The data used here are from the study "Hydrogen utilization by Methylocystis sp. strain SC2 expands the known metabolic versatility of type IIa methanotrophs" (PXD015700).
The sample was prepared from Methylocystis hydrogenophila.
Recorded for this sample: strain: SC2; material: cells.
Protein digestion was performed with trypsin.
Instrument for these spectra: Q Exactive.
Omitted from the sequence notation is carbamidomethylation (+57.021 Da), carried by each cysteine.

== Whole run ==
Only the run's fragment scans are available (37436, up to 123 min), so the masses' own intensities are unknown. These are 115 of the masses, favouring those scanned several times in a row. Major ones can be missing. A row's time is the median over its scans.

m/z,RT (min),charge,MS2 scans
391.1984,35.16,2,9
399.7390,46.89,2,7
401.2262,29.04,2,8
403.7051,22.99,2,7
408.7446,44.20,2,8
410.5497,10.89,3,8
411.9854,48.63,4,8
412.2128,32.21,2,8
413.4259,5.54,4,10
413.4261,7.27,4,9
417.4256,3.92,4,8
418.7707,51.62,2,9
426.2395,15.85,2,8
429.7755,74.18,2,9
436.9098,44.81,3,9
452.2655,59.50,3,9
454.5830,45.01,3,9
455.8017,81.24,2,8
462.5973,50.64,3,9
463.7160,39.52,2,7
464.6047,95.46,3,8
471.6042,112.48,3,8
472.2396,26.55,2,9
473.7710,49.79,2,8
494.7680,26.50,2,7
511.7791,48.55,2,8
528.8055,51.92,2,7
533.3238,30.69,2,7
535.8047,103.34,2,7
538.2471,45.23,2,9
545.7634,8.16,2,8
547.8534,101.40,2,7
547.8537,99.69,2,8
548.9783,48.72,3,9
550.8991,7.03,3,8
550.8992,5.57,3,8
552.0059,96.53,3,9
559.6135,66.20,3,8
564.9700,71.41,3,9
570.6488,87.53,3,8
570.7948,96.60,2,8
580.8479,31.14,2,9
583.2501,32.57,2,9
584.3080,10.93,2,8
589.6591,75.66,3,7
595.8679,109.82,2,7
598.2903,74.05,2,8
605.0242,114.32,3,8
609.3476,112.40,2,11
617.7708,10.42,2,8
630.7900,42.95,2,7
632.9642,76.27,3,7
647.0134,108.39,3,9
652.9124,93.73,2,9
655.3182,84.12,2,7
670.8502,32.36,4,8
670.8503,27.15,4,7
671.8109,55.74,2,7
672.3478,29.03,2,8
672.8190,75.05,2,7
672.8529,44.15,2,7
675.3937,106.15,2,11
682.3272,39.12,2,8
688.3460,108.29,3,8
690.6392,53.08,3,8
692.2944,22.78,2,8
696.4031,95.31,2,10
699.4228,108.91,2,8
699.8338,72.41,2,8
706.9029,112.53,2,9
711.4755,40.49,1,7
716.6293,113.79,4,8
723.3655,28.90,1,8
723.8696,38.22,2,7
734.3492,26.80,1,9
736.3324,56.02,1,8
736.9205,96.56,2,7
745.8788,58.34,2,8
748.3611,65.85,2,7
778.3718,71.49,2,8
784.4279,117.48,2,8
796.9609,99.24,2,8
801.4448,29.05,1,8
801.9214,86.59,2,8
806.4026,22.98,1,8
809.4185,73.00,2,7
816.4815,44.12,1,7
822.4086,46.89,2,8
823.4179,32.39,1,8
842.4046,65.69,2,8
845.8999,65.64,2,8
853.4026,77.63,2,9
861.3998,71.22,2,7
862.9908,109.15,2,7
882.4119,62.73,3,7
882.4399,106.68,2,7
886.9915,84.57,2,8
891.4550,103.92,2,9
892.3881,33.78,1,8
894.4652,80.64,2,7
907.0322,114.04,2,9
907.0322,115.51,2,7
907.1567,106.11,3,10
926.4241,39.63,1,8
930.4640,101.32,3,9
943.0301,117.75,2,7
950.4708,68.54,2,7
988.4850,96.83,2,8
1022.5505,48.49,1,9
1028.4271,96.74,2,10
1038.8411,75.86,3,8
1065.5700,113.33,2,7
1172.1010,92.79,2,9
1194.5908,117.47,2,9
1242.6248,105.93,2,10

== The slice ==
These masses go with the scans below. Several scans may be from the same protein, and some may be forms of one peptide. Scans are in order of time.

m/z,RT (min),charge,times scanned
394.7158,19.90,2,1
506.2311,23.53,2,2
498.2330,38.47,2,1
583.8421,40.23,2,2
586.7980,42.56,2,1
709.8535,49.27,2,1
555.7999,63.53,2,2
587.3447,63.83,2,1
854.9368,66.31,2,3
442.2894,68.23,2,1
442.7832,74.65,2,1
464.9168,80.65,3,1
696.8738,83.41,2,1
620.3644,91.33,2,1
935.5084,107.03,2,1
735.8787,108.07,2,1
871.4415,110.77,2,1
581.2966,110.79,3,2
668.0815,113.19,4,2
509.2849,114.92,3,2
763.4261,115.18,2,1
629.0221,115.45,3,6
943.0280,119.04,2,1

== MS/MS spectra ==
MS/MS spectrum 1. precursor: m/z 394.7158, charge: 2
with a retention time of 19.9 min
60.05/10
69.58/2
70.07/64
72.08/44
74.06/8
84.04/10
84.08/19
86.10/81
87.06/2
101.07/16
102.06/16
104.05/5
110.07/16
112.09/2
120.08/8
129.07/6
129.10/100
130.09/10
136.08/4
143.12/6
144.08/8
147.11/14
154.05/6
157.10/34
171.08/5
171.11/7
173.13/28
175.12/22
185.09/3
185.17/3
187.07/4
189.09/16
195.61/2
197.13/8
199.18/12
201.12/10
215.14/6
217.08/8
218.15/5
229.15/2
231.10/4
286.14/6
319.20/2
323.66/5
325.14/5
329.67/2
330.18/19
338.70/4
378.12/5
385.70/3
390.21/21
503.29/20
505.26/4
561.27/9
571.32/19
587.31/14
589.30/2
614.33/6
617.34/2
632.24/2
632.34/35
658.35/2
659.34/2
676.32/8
Hits: {"GVELSQR": "high, 85%"}
Assignments: {"129.10": "a(2)", "86.10": "imm(L/I)", "72.08": "imm(V)", "632.34": "y(5)", "157.10": "b(2)", "173.13": "int. LS-CO", "175.12": "y(1)", "390.21": "y(3)", "503.29": "y(4)", "101.07": "imm(Q)", "102.06": "imm(E)", "84.04": "imm(E-H2O)", "201.12": "int. LS", "60.05": "imm(S)", "286.14": "b(3)", "112.09": "imm(R-NH3)"}

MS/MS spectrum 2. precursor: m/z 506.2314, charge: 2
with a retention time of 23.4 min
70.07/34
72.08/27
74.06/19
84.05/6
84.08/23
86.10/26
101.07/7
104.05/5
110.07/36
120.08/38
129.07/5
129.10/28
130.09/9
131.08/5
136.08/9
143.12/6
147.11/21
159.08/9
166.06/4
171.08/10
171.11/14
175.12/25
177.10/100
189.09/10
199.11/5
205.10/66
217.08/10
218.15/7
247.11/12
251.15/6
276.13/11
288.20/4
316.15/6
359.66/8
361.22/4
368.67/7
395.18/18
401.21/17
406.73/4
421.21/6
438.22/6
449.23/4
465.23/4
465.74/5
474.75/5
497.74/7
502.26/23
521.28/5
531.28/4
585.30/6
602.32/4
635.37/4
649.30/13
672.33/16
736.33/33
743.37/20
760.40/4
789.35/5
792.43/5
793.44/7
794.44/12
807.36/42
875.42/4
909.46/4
Hits: {"GFASM(ox)TPER": "very high, 99%"}
Assignments: {"177.10": "a(2)", "205.10": "b(2)", "807.36": "y(7)", "120.08": "imm(F)", "70.07": "imm(P)", "736.33": "y(6)", "175.12": "y(1)", "502.26": "y(4)", "743.37": "y(7)-CH4SO", "74.06": "imm(T)", "395.18": "y(7)-H2O++", "401.21": "y(3)", "672.33": "y(6)-CH4SO", "171.11": "int. TP-CO", "649.30": "y(5)", "276.13": "b(3)", "159.08": "int. AS", "359.66": "y(6)-H2O++", "368.67": "y(6)++", "84.05": "imm(E-H2O)", "316.15": "y(5)-H2O++", "585.30": "y(5)-CH4SO", "131.08": "int. AS-CO", "789.35": "y(7)-H2O", "199.11": "int. TP", "104.05": "imm(M)"}

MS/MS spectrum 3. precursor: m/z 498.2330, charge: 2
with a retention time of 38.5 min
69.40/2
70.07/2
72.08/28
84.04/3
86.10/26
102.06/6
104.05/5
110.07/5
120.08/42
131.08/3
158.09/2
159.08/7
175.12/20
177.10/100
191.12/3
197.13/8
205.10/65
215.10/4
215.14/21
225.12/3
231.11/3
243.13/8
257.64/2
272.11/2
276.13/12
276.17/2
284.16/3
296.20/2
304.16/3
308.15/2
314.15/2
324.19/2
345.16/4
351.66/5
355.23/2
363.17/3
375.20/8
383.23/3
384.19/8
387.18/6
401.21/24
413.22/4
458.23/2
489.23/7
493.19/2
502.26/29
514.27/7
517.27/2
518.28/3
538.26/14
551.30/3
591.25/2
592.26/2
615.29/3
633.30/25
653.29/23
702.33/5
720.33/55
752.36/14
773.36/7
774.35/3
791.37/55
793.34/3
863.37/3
Against scan 2, the neutral mass is about 16.00 Da lighter. Recurring here: scan 2's b(2), b(3), y(1), y(3) and y(4). Moved by the same mass: that scan's y(5) to 633.30, y(6) to 720.33, y(7) to 791.37.
Hits: {"GFASMTPER": "very high, 99%"}
Assignments: {"177.10": "a(2)", "205.10": "b(2)", "720.33": "y(6)", "791.37": "y(7)", "120.08": "imm(F)", "502.26": "y(4)", "633.30": "y(5)", "401.21": "y(3)", "175.12": "y(1)", "276.13": "b(3)", "384.19": "y(3)-NH3", "489.23": "p-H2O++", "773.36": "y(7)-H2O", "159.08": "int. AS", "102.06": "imm(E)", "387.18": "y(7)-H2O++", "351.66": "y(6)-H2O++", "104.05": "imm(M)", "702.33": "y(6)-H2O", "345.16": "b(4)-H2O", "131.08": "int. AS-CO", "84.04": "imm(E-H2O)", "363.17": "b(4)", "774.35": "y(7)-NH3", "304.16": "y(2)", "615.29": "y(5)-H2O", "70.07": "imm(P)", "158.09": "y(1)-NH3", "308.15": "y(5)-H2O++"}

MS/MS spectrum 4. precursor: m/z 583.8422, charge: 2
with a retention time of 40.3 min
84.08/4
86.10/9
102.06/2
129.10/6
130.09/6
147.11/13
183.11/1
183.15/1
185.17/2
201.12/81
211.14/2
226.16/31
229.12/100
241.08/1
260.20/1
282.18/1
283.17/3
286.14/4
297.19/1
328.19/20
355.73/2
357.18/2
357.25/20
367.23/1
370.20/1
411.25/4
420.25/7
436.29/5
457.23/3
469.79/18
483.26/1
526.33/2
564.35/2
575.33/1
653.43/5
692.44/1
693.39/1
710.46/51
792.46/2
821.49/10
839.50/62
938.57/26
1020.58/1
Hits: {"DLVEGAPKPIK": "very high, 99%"}
Assignments: {"229.12": "b(2)", "201.12": "a(2)", "839.50": "y(8)", "710.46": "y(7)", "226.16": "int. PK", "938.57": "y(9)", "357.25": "y(3)", "328.19": "b(3)", "469.79": "y(9)++", "147.11": "y(1)", "821.49": "y(8)-H2O", "86.10": "imm(L/I)", "420.25": "y(8)++", "129.10": "y(1)-H2O", "130.09": "y(1)-NH3", "436.29": "int. PKPI", "653.43": "y(6)", "286.14": "int. VEG", "411.25": "y(8)-H2O++", "84.08": "imm(K-NH3)", "457.23": "b(4)", "526.33": "y(10)++", "102.06": "imm(E)", "211.14": "int. PI", "355.73": "y(7)++", "357.18": "int. VEGA", "575.33": "p-NH3++", "183.15": "int. PI-CO", "260.20": "y(2)", "297.19": "int. APK", "1020.58": "b(10)"}

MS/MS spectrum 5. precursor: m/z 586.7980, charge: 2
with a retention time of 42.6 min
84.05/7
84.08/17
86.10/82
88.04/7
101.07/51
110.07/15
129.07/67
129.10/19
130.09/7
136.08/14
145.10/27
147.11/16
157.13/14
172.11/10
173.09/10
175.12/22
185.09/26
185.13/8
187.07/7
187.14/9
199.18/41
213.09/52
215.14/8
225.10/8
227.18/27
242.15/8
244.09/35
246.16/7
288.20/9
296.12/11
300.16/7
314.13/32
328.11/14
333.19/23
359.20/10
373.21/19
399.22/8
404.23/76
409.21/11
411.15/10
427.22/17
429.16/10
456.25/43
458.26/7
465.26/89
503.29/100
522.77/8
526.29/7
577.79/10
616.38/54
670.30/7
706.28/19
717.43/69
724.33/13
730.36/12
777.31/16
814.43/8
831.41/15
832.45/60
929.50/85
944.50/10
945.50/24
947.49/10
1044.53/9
Hits: {"GADPDTLVASAR": "very high, 99%"}
Assignments: {"503.29": "y(5)", "465.26": "y(9)++", "929.50": "y(9)", "86.10": "imm(L/I)", "404.23": "y(4)", "717.43": "y(7)", "129.07": "b(2)", "832.45": "y(8)", "616.38": "y(6)", "213.09": "int. DP", "101.07": "a(2)", "456.25": "y(9)-H2O++", "244.09": "b(3)", "314.13": "int. PDT", "185.09": "int. DP-CO", "333.19": "y(3)", "175.12": "y(1)", "427.22": "int. PDTL", "328.11": "int. DPD", "296.12": "int. PDT-H2O", "429.16": "int. DPDT", "577.79": "p-H2O++", "1044.53": "y(10)", "187.14": "int. TL-CO", "522.77": "y(10)++", "215.14": "int. TL", "187.07": "int. AD", "246.16": "y(2)", "526.29": "int. PDTLV", "670.30": "b(7)", "88.04": "imm(D)"}

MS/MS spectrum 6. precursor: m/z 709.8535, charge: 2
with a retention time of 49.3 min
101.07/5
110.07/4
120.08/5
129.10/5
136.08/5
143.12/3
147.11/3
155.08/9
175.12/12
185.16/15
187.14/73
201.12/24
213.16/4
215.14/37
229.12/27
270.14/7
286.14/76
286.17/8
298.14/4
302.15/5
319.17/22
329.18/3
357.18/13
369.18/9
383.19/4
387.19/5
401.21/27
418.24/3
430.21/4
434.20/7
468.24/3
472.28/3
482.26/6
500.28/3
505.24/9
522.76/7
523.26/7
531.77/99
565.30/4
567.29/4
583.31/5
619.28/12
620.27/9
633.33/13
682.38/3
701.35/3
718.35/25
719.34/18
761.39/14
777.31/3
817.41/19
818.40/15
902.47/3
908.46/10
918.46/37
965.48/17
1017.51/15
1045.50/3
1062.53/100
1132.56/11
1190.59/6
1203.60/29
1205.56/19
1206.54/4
Hits: {"DLGAPGFQTNTAAR": "very high, 99%"}
Assignments: {"1062.53": "y(10)", "531.77": "y(10)++", "286.14": "b(3)", "229.12": "b(2)", "201.12": "a(2)", "965.48": "y(9)", "761.39": "y(7)", "633.33": "y(6)", "357.18": "b(4)", "175.12": "y(1)", "908.46": "y(8)", "155.08": "int. PG", "434.20": "int. GFQT", "522.76": "y(10)-H2O++", "523.26": "y(10)-NH3++", "1190.59": "y(12)", "120.08": "imm(F)", "302.15": "int. PGF", "101.07": "imm(Q)", "567.29": "y(11)++", "430.21": "int. PGFQ", "329.18": "a(4)", "1045.50": "y(10)-NH3", "418.24": "y(4)"}

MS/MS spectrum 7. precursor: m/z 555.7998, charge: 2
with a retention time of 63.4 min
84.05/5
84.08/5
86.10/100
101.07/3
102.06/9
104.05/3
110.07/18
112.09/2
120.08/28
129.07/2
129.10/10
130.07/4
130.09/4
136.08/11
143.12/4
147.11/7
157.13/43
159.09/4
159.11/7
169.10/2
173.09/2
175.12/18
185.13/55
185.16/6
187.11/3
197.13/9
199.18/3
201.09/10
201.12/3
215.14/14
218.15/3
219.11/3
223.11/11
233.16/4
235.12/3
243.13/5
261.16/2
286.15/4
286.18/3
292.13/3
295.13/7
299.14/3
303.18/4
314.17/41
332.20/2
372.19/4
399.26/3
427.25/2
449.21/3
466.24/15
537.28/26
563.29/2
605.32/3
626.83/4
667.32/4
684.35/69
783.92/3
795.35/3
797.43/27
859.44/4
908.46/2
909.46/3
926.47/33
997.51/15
Hits: {"LAEIFAYQR": "very high, 99%"}
Assignments: {"86.10": "imm(L/I)", "684.35": "y(5)", "185.13": "b(2)", "157.13": "a(2)", "314.17": "b(3)", "926.47": "y(7)", "120.08": "imm(F)", "797.43": "y(6)", "537.28": "y(4)", "175.12": "y(1)", "466.24": "y(3)", "997.51": "y(8)", "215.14": "int. EI-CO", "136.08": "imm(Y)", "201.09": "int. AE", "102.06": "imm(E)", "84.05": "imm(E-H2O)", "243.13": "int. EI", "303.18": "y(2)", "667.32": "y(5)-NH3", "233.16": "int. IF-CO", "286.15": "y(2)-NH3", "449.21": "y(3)-NH3", "219.11": "int. FA", "286.18": "a(3)", "101.07": "imm(Q)", "399.26": "a(4)", "909.46": "y(7)-H2O iso1", "292.13": "int. YQ", "112.09": "imm(R-NH3)", "908.46": "y(7)-H2O", "173.09": "int. AE-CO", "261.16": "int. IF", "332.20": "int. IFA", "427.25": "b(4)"}

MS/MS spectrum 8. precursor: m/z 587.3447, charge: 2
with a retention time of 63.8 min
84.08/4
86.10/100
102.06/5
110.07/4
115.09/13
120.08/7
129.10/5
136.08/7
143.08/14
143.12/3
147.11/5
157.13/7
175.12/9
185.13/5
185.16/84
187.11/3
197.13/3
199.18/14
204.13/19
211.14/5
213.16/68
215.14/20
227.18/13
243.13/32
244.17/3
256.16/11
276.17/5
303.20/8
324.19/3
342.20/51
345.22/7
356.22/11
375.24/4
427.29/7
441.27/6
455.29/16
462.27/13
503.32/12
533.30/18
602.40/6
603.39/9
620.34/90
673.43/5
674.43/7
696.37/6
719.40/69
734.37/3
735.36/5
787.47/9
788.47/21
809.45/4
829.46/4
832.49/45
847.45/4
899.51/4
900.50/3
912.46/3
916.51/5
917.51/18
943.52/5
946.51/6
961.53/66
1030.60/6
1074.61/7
Hits: {"VLELVASSVTR": "high, 95%"}
Assignments: {"86.10": "imm(L/I)", "620.34": "y(6)", "185.16": "a(2)", "719.40": "y(7)", "213.16": "b(2)", "961.53": "y(9)", "342.20": "b(3)", "832.49": "y(8)", "243.13": "int. LE", "215.14": "int. LE-CO", "455.29": "b(4)", "462.27": "y(4)", "356.22": "int. LEL", "175.12": "y(1)", "1074.61": "y(10)", "427.29": "a(4)", "102.06": "imm(E)", "276.17": "y(2)", "943.52": "y(9)-H2O", "375.24": "y(3)", "324.19": "b(3)-H2O", "187.11": "int. SV"}

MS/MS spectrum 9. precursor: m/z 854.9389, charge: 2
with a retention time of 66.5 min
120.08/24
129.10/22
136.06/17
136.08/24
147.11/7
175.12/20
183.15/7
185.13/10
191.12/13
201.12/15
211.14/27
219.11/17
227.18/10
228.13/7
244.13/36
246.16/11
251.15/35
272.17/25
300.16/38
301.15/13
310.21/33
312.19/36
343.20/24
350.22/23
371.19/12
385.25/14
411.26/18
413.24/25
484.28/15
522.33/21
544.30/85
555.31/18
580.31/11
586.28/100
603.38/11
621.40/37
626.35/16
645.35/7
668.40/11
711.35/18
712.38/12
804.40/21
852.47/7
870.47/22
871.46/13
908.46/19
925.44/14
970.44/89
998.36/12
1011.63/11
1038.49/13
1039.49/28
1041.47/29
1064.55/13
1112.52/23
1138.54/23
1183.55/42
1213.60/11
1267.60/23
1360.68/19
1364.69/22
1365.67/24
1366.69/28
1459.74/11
Hits: no confident match

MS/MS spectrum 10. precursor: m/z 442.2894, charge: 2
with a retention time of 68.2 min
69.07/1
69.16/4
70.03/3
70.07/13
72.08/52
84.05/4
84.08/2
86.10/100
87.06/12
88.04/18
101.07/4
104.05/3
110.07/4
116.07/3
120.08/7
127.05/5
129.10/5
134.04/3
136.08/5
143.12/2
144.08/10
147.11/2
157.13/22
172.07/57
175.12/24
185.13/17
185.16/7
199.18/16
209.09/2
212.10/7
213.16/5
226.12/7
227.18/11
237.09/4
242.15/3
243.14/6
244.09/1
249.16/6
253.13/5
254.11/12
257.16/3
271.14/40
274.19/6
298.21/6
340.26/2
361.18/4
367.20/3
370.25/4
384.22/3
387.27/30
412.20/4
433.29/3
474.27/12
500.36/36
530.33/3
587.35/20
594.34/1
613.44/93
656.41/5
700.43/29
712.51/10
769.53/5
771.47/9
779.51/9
Hits: {"NGVLILVR": "very high, 99%"}
Assignments: {"86.10": "imm(L/I)", "613.44": "y(5)", "172.07": "b(2)", "72.08": "imm(V)", "271.14": "b(3)", "500.36": "y(4)", "387.27": "y(3)", "175.12": "y(1)", "199.18": "int. LI-CO", "254.11": "b(3)-NH3", "87.06": "a(1)", "227.18": "int. LI", "144.08": "a(2)", "712.51": "y(6)", "185.16": "int. VL-CO", "274.19": "y(2)", "243.14": "a(3)", "769.53": "y(7)", "253.13": "b(3)-H2O", "213.16": "int. VL", "370.25": "y(3)-NH3", "257.16": "y(2)-NH3", "367.20": "b(4)-NH3", "384.22": "b(4)", "433.29": "p-H2O++", "340.26": "int. LIL"}

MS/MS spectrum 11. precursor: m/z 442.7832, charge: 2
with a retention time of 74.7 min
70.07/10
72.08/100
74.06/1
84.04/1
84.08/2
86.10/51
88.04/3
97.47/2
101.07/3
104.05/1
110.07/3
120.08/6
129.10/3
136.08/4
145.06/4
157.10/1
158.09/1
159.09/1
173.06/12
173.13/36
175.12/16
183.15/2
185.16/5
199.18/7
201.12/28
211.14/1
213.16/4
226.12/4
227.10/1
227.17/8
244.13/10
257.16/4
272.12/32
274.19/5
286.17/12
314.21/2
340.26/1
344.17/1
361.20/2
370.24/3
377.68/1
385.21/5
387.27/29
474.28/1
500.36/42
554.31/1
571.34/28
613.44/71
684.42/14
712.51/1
Relative to scan 10, the neutral mass is about 0.99 Da heavier. Recurring here: that scan's y(1), y(2), y(3), y(4), y(5) and y(6). Moved by the same mass: scan 10's b(2) to 173.06, b(3) to 272.12, b(4) to 385.21.
Hits: {"N(deam)GVLILVR": "very high, 99%"}
Assignments: {"72.08": "imm(V)", "613.44": "y(5)", "86.10": "imm(L/I)", "500.36": "y(4)", "272.12": "b(3)", "387.27": "y(3)", "175.12": "y(1)", "173.06": "b(2)", "244.13": "a(3)", "227.17": "int. LI", "199.18": "int. LI-CO", "274.19": "y(2)", "185.16": "int. VL-CO", "385.21": "b(4)", "257.16": "y(2)-NH3", "213.16": "int. VL", "145.06": "a(2)", "129.10": "int. GV-CO", "88.04": "a(1)", "370.24": "y(3)-NH3", "157.10": "int. GV", "340.26": "int. LIL", "712.51": "y(6)", "158.09": "y(1)-NH3"}

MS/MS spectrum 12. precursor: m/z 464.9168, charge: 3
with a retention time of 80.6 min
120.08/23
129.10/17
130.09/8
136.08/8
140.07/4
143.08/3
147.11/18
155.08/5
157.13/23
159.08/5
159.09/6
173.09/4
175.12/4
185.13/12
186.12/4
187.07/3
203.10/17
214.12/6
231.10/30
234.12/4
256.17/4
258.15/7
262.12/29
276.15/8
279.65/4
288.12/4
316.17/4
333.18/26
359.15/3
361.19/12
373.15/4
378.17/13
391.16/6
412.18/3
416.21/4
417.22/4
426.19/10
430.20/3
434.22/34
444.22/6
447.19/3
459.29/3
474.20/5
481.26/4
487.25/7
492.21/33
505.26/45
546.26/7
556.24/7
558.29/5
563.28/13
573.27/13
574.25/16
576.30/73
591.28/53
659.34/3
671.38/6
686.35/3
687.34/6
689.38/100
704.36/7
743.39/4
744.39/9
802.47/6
Hits: {"TEFNVILAATGEK": "very high, 99%"}
Assignments: {"689.38": "y(7)", "576.30": "y(6)", "591.28": "b(5)", "505.26": "y(5)", "434.22": "y(4)", "492.21": "b(4)", "231.10": "b(2)", "262.12": "int. FN", "333.18": "y(3)", "157.13": "int. LA-CO", "120.08": "imm(F)", "147.11": "y(1)", "203.10": "a(2)", "129.10": "y(1)-H2O", "574.25": "b(5)-NH3", "378.17": "b(3)", "573.27": "b(5)-H2O", "563.28": "a(5)", "361.19": "int. FNV", "185.13": "int. LA", "130.09": "y(1)-NH3", "276.15": "y(2)", "487.25": "y(5)-H2O", "704.36": "b(6)", "258.15": "y(2)-H2O", "802.47": "y(8)", "671.38": "y(7)-H2O", "214.12": "int. NV", "391.16": "int. EFN", "159.08": "int. TG", "474.20": "b(4)-H2O", "558.29": "y(6)-H2O", "155.08": "int. AT-H2O", "416.21": "y(4)-H2O", "173.09": "int. AT", "256.17": "int. LAA", "234.12": "int. FN-CO", "288.12": "int. TGE", "186.12": "int. NV-CO", "279.65": "y(6)-H2O++", "373.15": "int. EFN-H2O", "187.07": "int. GE", "359.15": "int. ATGE", "143.08": "int. AA", "686.35": "b(6)-H2O"}

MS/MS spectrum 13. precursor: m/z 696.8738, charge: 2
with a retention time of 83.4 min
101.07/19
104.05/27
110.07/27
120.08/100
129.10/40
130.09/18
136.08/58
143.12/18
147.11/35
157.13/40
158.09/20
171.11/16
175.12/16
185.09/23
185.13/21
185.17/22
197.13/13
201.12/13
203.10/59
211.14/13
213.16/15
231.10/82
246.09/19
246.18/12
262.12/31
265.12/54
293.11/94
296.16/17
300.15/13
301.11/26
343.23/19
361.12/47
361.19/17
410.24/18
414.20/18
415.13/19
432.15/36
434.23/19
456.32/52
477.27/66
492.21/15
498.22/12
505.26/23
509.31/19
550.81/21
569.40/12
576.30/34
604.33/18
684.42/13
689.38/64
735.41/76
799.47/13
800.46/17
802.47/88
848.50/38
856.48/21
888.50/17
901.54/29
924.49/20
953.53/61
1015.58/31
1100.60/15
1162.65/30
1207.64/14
The same neutral mass as scan 12, in a different charge state, but 3 min later. Recurring here: that scan's b(2), b(4), y(1), y(4), y(5), y(6), y(7) and y(8).
Hits: {"TEFNVILAATGEK": "very high, 99%"}
Assignments: {"120.08": "imm(F)", "802.47": "y(8)", "231.10": "b(2)", "689.38": "y(7)", "203.10": "a(2)", "129.10": "y(1)-H2O", "147.11": "y(1)", "576.30": "y(6)", "1015.58": "y(10)", "1162.65": "y(11)", "901.54": "y(9)", "505.26": "y(5)", "434.23": "y(4)", "130.09": "y(1)-NH3", "361.19": "int. FNV", "492.21": "b(4)"}

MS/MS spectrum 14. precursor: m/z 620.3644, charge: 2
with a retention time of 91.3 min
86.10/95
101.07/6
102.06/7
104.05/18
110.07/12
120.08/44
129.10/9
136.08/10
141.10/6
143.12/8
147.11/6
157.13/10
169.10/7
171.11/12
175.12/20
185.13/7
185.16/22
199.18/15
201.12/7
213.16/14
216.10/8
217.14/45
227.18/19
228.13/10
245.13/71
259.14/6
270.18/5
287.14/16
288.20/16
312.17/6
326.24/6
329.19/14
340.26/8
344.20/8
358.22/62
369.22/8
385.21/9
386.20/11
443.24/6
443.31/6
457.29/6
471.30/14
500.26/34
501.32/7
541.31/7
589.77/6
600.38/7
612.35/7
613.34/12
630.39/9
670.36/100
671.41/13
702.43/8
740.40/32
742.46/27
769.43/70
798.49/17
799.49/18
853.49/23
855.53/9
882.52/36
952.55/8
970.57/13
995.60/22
Hits: {"MLLLVGLGNPGR": "very high, 99%"}
Assignments: {"670.36": "y(7)", "86.10": "imm(L/I)", "245.13": "b(2)", "769.43": "y(8)", "358.22": "b(3)", "217.14": "a(2)", "882.52": "y(9)", "500.26": "y(5)", "995.60": "y(10)", "185.16": "int. LV-CO", "175.12": "y(1)", "227.18": "int. LL", "104.05": "imm(M)", "199.18": "int. LL-CO", "213.16": "int. LV", "329.19": "y(3)", "471.30": "b(4)", "171.11": "int. GL", "613.34": "y(6)", "228.13": "int. GLG", "143.12": "int. GL-CO", "340.26": "int. LLL", "443.24": "y(4)", "326.24": "int. LLV", "312.17": "y(3)-NH3", "443.31": "a(4)", "270.18": "int. LVG"}

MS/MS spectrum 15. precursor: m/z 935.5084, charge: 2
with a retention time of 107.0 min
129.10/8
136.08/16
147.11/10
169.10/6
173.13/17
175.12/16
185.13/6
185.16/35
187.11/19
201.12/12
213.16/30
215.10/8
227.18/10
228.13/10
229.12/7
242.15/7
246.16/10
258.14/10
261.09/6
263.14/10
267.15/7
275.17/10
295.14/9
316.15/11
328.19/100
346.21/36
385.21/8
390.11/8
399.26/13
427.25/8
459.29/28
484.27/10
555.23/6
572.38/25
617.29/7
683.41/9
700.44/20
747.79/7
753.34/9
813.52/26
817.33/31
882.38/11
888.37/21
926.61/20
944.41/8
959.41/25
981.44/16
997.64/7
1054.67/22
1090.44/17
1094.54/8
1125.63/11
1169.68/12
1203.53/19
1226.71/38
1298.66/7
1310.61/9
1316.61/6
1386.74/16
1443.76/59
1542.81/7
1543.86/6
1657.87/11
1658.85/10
Hits: {"VLDVGCGDGALLQLLAQK": "very high, 99%"}
Assignments: {"328.19": "b(3)", "1443.76": "y(14)", "1226.71": "y(12)", "346.21": "y(3)", "185.16": "a(2)", "213.16": "b(2)", "459.29": "y(4)", "813.52": "y(7)", "572.38": "y(5)", "1054.67": "y(10)", "700.44": "y(6)", "926.61": "y(8)", "187.11": "int. DV-CO", "1386.74": "y(13)", "399.26": "a(4)", "201.12": "int. LD-CO", "1169.68": "y(11)", "1657.87": "y(16)", "147.11": "y(1)", "258.14": "y(2)-NH3", "484.27": "b(5)", "227.18": "int. LL", "275.17": "y(2)", "683.41": "y(6)-NH3", "129.10": "y(1)-H2O", "385.21": "int. LDVG", "427.25": "b(4)", "390.11": "int. GCGD", "215.10": "int. DV", "944.41": "b(10)", "1542.81": "y(15)", "1298.66": "b(13)", "997.64": "y(9)", "242.15": "int. LQ", "229.12": "int. LD", "185.13": "int. AL"}

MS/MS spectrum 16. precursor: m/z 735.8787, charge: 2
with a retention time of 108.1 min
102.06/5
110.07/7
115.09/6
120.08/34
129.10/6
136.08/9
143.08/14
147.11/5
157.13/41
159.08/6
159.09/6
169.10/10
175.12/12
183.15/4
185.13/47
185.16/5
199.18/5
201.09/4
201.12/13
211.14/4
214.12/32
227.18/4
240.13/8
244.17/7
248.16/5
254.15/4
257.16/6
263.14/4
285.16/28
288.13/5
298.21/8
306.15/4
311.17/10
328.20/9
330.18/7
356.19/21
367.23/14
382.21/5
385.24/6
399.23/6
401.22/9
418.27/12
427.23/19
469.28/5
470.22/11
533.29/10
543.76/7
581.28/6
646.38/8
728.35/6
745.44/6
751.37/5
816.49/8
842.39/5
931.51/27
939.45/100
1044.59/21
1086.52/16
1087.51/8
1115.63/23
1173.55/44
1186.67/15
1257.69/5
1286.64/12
Hits: {"AIISFPNFGYWR": "very high, 99%"}
Assignments: {"939.45": "y(7)", "185.13": "b(2)", "1173.55": "y(9)", "157.13": "a(2)", "120.08": "imm(F)", "1086.52": "y(8)", "367.23": "b(4)-H2O", "201.12": "int. IS", "1286.64": "y(10)", "175.12": "y(1)", "470.22": "y(7)++", "136.08": "imm(Y)", "298.21": "b(3)", "543.76": "y(8)++", "581.28": "y(4)", "385.24": "b(4)", "728.35": "y(5)", "159.09": "imm(W)", "199.18": "int. II-CO", "842.39": "y(6)", "227.18": "int. II"}
Probably mixed in: AAAAAAIDAVIDGITK, charge 2, m/z 735.91; its peaks: b(2) 143.08, y(1) 147.11, b(3) 214.12, y(2) 248.16, b(4) 285.16, b(5) 356.19, y(4) 418.27, b(6) 427.23, y(5) 533.29, y(6) 646.38, y(7) 745.44, y(9) 931.51, y(10) 1044.59, y(11) 1115.63, y(12) 1186.67

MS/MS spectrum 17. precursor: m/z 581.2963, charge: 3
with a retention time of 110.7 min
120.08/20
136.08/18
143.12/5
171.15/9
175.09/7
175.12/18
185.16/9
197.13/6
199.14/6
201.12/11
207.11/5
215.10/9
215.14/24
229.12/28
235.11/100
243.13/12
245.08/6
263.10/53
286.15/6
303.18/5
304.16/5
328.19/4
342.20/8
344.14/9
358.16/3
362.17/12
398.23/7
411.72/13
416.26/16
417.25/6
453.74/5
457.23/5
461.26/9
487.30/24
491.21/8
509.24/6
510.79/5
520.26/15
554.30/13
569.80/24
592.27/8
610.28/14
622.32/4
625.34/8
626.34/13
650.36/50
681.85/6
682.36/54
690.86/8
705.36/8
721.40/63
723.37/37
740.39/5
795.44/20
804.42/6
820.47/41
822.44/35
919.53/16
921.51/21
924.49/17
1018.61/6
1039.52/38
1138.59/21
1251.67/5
Hits: {"DFVEIVDELGAHIER": "very high, 99%"}
Assignments: {"235.11": "a(2)", "682.36": "y(6)", "263.10": "b(2)", "1039.52": "y(9)", "229.12": "int. VE", "569.80": "y(10)++", "215.14": "int. EI-CO", "1138.59": "y(10)", "120.08": "imm(F)", "795.44": "y(7)", "175.12": "y(1)", "924.49": "y(8)", "520.26": "y(9)++", "626.34": "y(11)++", "554.30": "y(4)", "362.17": "b(3)", "243.13": "int. EI", "201.12": "int. VE-CO", "215.10": "int. VD", "344.14": "int. VDE", "625.34": "y(5)", "491.21": "b(4)", "690.86": "y(12)++", "342.20": "int. VEI", "398.23": "y(7)++", "681.85": "y(12)-H2O++", "245.08": "int. DE", "286.15": "y(2)-H2O", "457.23": "int. EIVD", "453.74": "y(8)-H2O++", "740.39": "y(13)++", "304.16": "y(2)", "1251.67": "y(11)", "328.19": "int. IVD"}

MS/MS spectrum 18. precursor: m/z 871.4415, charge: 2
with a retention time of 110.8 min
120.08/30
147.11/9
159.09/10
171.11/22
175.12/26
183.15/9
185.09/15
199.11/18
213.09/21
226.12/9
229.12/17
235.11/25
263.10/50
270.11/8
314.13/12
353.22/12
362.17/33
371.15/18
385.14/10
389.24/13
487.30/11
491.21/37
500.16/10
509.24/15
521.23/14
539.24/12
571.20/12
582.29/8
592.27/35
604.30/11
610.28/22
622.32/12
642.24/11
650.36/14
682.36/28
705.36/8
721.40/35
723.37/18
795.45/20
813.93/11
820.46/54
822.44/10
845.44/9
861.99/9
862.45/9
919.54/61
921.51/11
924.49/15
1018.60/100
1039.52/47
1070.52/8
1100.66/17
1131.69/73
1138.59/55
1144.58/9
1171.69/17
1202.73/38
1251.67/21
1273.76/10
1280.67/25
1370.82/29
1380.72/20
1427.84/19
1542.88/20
Same neutral mass as scan 17, in a different charge state and at about the same time. The peaks in common include that scan's b(4), y(1), y(6), y(7), y(8), y(9), y(10) and y(11).
Hits: {"DFVEIVDELGAHIER": "very high, 99%"}
Assignments: {"1138.59": "y(10)", "263.10": "b(2)", "1039.52": "y(9)", "491.21": "b(4)", "362.17": "b(3)", "120.08": "imm(F)", "682.36": "y(6)", "175.12": "y(1)", "235.11": "a(2)", "1251.67": "y(11)", "795.45": "y(7)", "1380.72": "y(12)", "924.49": "y(8)", "604.30": "b(5)", "813.93": "y(14)++"}

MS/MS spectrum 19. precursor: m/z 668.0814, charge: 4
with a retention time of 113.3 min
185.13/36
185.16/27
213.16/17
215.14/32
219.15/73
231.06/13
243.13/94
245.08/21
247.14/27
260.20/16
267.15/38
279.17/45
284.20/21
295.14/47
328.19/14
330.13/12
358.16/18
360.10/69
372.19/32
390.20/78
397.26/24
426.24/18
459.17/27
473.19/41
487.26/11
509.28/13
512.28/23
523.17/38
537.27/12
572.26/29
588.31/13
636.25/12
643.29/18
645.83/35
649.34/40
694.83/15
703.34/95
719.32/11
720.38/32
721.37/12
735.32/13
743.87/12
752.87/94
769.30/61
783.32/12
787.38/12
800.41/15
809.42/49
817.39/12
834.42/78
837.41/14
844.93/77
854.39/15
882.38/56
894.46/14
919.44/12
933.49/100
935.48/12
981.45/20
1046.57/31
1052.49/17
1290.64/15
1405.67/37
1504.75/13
Hits: {"FVYDEDLVALVDDEIVNAHDHIK": "very high, 99%"}
Assignments: {"933.49": "y(8)", "703.34": "y(12)++", "243.13": "int. EI", "752.87": "y(13)++", "834.42": "y(7)", "844.93": "y(15)++", "219.15": "a(2)", "360.10": "int. DED", "769.30": "b(6)", "882.38": "b(7)", "809.42": "y(14)++", "473.19": "int. DEDL", "649.34": "y(5)", "523.17": "int. YDED", "1405.67": "y(12)", "185.13": "int. AL", "645.83": "y(11)++", "215.14": "int. EI-CO", "720.38": "y(6)", "1046.57": "y(9)", "185.16": "int. LV-CO", "247.14": "b(2)", "459.17": "int. VDDE", "397.26": "y(3)", "512.28": "y(4)", "245.08": "int. DE", "284.20": "int. LVA", "981.45": "b(8)", "358.16": "int. EDL", "213.16": "int. LV", "1052.49": "b(9)", "260.20": "y(2)", "694.83": "y(12)-NH3++", "1290.64": "y(11)", "800.41": "y(14)-H2O++", "854.39": "a(7)", "894.46": "y(16)++", "328.19": "int. DLV", "231.06": "int. DD", "588.31": "y(10)++", "1504.75": "y(13)", "743.87": "y(13)-H2O++", "330.13": "int. VDD", "817.39": "y(7)-NH3"}

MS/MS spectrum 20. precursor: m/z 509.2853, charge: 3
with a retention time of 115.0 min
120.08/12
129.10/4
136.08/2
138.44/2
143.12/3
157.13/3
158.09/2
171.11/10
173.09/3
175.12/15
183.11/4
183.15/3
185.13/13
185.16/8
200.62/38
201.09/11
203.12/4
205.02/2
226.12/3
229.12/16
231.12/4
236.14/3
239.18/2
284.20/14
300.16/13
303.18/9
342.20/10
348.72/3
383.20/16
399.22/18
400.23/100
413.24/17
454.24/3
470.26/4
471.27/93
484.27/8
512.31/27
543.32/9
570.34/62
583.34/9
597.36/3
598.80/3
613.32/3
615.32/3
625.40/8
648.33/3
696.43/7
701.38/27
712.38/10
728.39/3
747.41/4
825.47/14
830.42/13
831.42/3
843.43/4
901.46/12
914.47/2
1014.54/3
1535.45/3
Hits: {"LDLAVIAEMVAPGAR": "very high, 99%"}
Assignments: {"400.23": "y(4)", "471.27": "y(5)", "570.34": "y(6)", "200.62": "y(4)++", "512.31": "b(5)", "701.38": "y(7)", "399.22": "int. DLAV", "413.24": "b(4)", "383.20": "y(4)-NH3", "229.12": "b(2)", "175.12": "y(1)", "825.47": "b(8)", "284.20": "int. LAV", "830.42": "y(8)", "300.16": "int. DLA", "185.13": "int. LA", "901.46": "y(9)", "201.09": "int. AE", "171.11": "int. AV", "342.20": "b(3)", "303.18": "y(3)", "625.40": "b(6)", "696.43": "b(7)", "203.12": "int. MV-CO", "231.12": "int. MV", "143.12": "int. AV-CO", "1014.54": "y(10)", "454.24": "y(5)-NH3", "226.12": "int. APG", "157.13": "int. LA-CO", "236.14": "y(5)++", "173.09": "int. AE-CO", "158.09": "y(1)-NH3"}

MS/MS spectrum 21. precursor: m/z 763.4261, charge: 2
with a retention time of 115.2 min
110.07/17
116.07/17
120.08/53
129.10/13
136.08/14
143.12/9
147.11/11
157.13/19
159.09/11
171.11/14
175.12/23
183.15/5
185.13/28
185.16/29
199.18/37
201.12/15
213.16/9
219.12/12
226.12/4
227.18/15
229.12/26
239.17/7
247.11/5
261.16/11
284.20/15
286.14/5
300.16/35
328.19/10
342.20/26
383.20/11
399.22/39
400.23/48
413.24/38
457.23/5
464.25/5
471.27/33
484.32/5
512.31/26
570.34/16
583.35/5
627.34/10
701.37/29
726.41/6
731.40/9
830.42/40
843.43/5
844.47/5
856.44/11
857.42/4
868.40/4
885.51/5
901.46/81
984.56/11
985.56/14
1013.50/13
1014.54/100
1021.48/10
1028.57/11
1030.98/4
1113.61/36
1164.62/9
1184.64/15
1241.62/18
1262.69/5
The same neutral mass as scan 20, at another charge and at about the same time. Recurring here: that scan's y(1), y(4), y(5), y(6), y(7), y(8), y(9) and y(10).
Hits: {"LDLAVIAEMVAPGAR": "very high, 99%"}
Assignments: {"1014.54": "y(10)", "901.46": "y(9)", "400.23": "y(4)", "830.42": "y(8)", "399.22": "int. DLAV", "413.24": "b(4)", "1113.61": "y(11)", "300.16": "int. DLA", "471.27": "y(5)", "701.37": "y(7)", "185.16": "int. VI-CO", "185.13": "int. LA", "512.31": "b(5)", "342.20": "b(3)", "229.12": "b(2)", "175.12": "y(1)", "157.13": "int. LA-CO", "570.34": "y(6)", "1184.64": "y(12)", "284.20": "int. LAV", "201.12": "a(2)", "171.11": "int. AV", "383.20": "y(4)-NH3", "213.16": "int. VI", "143.12": "int. AV-CO", "1262.69": "b(13)-H2O", "226.12": "int. APG"}

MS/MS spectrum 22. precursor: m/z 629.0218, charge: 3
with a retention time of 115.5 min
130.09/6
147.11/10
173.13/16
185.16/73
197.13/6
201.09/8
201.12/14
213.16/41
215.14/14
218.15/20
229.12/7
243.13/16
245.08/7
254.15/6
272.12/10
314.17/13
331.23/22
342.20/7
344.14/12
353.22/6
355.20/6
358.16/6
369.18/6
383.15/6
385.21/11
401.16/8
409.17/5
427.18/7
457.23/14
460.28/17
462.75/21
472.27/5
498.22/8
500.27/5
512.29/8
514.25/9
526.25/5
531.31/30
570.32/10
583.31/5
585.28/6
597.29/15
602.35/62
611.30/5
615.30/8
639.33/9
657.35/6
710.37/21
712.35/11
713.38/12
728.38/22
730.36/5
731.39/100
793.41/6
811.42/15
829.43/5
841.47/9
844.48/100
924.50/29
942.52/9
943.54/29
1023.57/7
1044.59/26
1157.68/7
Hits: {"IVEDLSALTVLEAAELAK": "very high, 99%"}
Assignments: {"844.48": "y(8)", "731.39": "y(7)", "185.16": "a(2)", "602.35": "y(6)", "213.16": "b(2)", "531.31": "y(5)", "924.50": "b(9)-H2O", "943.54": "y(9)", "1044.59": "y(10)", "728.38": "b(7)", "331.23": "y(3)", "710.37": "b(7)-H2O", "218.15": "y(2)", "460.28": "y(4)", "243.13": "int. LE", "201.12": "y(2)-NH3", "215.14": "int. LT", "457.23": "b(4)", "314.17": "int. LEA", "713.38": "y(7)-H2O", "344.14": "int. VED", "385.21": "int. LEAA", "272.12": "int. EAA", "570.32": "b(5)", "147.11": "y(1)", "639.33": "b(6)-H2O", "841.47": "b(8)", "942.52": "b(9)", "201.09": "int. EA", "401.16": "int. EAAE", "245.08": "int. ED", "1023.57": "b(10)-H2O", "1157.68": "y(11)", "342.20": "b(3)", "229.12": "int. VE", "358.16": "int. EDL", "130.09": "y(1)-NH3", "197.13": "int. LT-H2O", "657.35": "b(6)"}

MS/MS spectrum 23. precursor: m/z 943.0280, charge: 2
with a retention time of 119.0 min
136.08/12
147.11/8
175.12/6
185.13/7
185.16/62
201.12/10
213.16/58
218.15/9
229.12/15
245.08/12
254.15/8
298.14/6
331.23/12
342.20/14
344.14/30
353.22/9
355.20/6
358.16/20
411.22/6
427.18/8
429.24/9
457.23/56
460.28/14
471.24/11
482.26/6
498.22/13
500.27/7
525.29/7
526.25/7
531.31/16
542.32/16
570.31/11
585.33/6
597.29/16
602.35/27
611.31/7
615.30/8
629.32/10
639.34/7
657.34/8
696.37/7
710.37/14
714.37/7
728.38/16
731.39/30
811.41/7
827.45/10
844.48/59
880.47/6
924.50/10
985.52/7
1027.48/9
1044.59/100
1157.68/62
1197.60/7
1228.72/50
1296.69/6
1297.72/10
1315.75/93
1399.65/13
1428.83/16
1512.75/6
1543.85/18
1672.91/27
The same neutral mass as scan 22, at another charge, but 4 min later. Shared peaks include that scan's y(3), y(4), y(5), y(6), y(7), y(8), y(10) and y(11).
Hits: {"IVEDLSALTVLEAAELAK": "very high, 99%"}
Assignments: {"1044.59": "y(10)", "1315.75": "y(13)", "185.16": "a(2)", "1157.68": "y(11)", "844.48": "y(8)", "213.16": "b(2)", "457.23": "b(4)", "1228.72": "y(12)", "344.14": "int. VED", "731.39": "y(7)", "602.35": "y(6)", "1672.91": "y(16)", "358.16": "int. EDL", "1543.85": "y(15)", "1428.83": "y(14)", "542.32": "a(5)", "728.38": "b(7)", "531.31": "y(5)", "229.12": "int. VE", "460.28": "y(4)", "342.20": "b(3)", "710.37": "b(7)-H2O", "331.23": "y(3)", "245.08": "int. ED", "570.31": "b(5)", "924.50": "b(9)-H2O", "827.45": "y(8)-NH3", "201.12": "y(2)-NH3", "429.24": "a(4)", "218.15": "y(2)", "147.11": "y(1)", "657.34": "b(6)", "639.34": "b(6)-H2O", "185.13": "int. AL", "714.37": "y(7)-NH3", "585.33": "y(6)-NH3"}

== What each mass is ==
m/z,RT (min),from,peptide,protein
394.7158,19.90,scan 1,GVELSQR,metW
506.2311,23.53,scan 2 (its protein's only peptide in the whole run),GFASM(ox)TPER,General stress protein (A0ABX6EGY5) (rests on one peptide)
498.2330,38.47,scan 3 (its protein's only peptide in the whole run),GFASMTPER,General stress protein (A0ABX6EGY5) (rests on one peptide)
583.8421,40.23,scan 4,DLVEGAPKPIK,rplL
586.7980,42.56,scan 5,GADPDTLVASAR,leuA
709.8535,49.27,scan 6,DLGAPGFQTNTAAR,DUF4864 domain-containing protein (A0A3G8M5F6)
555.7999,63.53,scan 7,LAEIFAYQR,DUF4864 domain-containing protein (A0A3G8M5F6)
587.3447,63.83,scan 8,VLELVASSVTR,a variant or close relative of leuA
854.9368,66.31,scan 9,unassigned,-
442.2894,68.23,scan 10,NGVLILVR,DUF4864 domain-containing protein (A0A3G8M5F6)
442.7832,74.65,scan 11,N(deam)GVLILVR,DUF4864 domain-containing protein (A0A3G8M5F6)
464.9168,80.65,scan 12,TEFNVILAATGEK,rplL
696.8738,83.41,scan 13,TEFNVILAATGEK,rplL
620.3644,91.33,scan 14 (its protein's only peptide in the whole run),MLLLVGLGNPGR,pth (rests on one peptide)
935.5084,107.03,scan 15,VLDVGCGDGALLQLLAQK,metW
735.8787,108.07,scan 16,AIISFPNFGYWR,metW
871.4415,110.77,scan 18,DFVEIVDELGAHIER,metW
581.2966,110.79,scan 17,DFVEIVDELGAHIER,metW
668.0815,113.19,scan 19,FVYDEDLVALVDDEIVNAHDHIK,leuA
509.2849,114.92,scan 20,LDLAVIAEMVAPGAR,metW
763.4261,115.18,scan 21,LDLAVIAEMVAPGAR,metW
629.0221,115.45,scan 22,IVEDLSALTVLEAAELAK,rplL
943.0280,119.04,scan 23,IVEDLSALTVLEAAELAK,rplL

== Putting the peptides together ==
- Scans 1, 15, 16, 17, 18, 20 and 21: 5 peptides of Methionine biosynthesis protein MetW (metW, A0ABX6EHW7, Methylocystis rosea). These scans cover residues 22-54, 61-67, 125-136 and 170-184 of its 222 residues.
- Scans 4, 12, 13, 22 and 23: 3 peptides of Large ribosomal subunit protein bL12 (rplL, A0A3G8M2Y0, Methylocystis rosea). These scans cover residues 7-24, 57-69 and 90-100 of its 125 residues.
- Scans 5, 8 and 19: 3 peptides of 2-isopropylmalate synthase (leuA, A0ABX6EH97, Methylocystis rosea) or of its close relatives.
- Scans 6, 7, 10 and 11: 3 peptides of DUF4864 domain-containing protein (EHO51_11035, A0A3G8M5F6, Methylocystis rosea). These scans cover residues 51-58 and 78-100 of its 196 residues.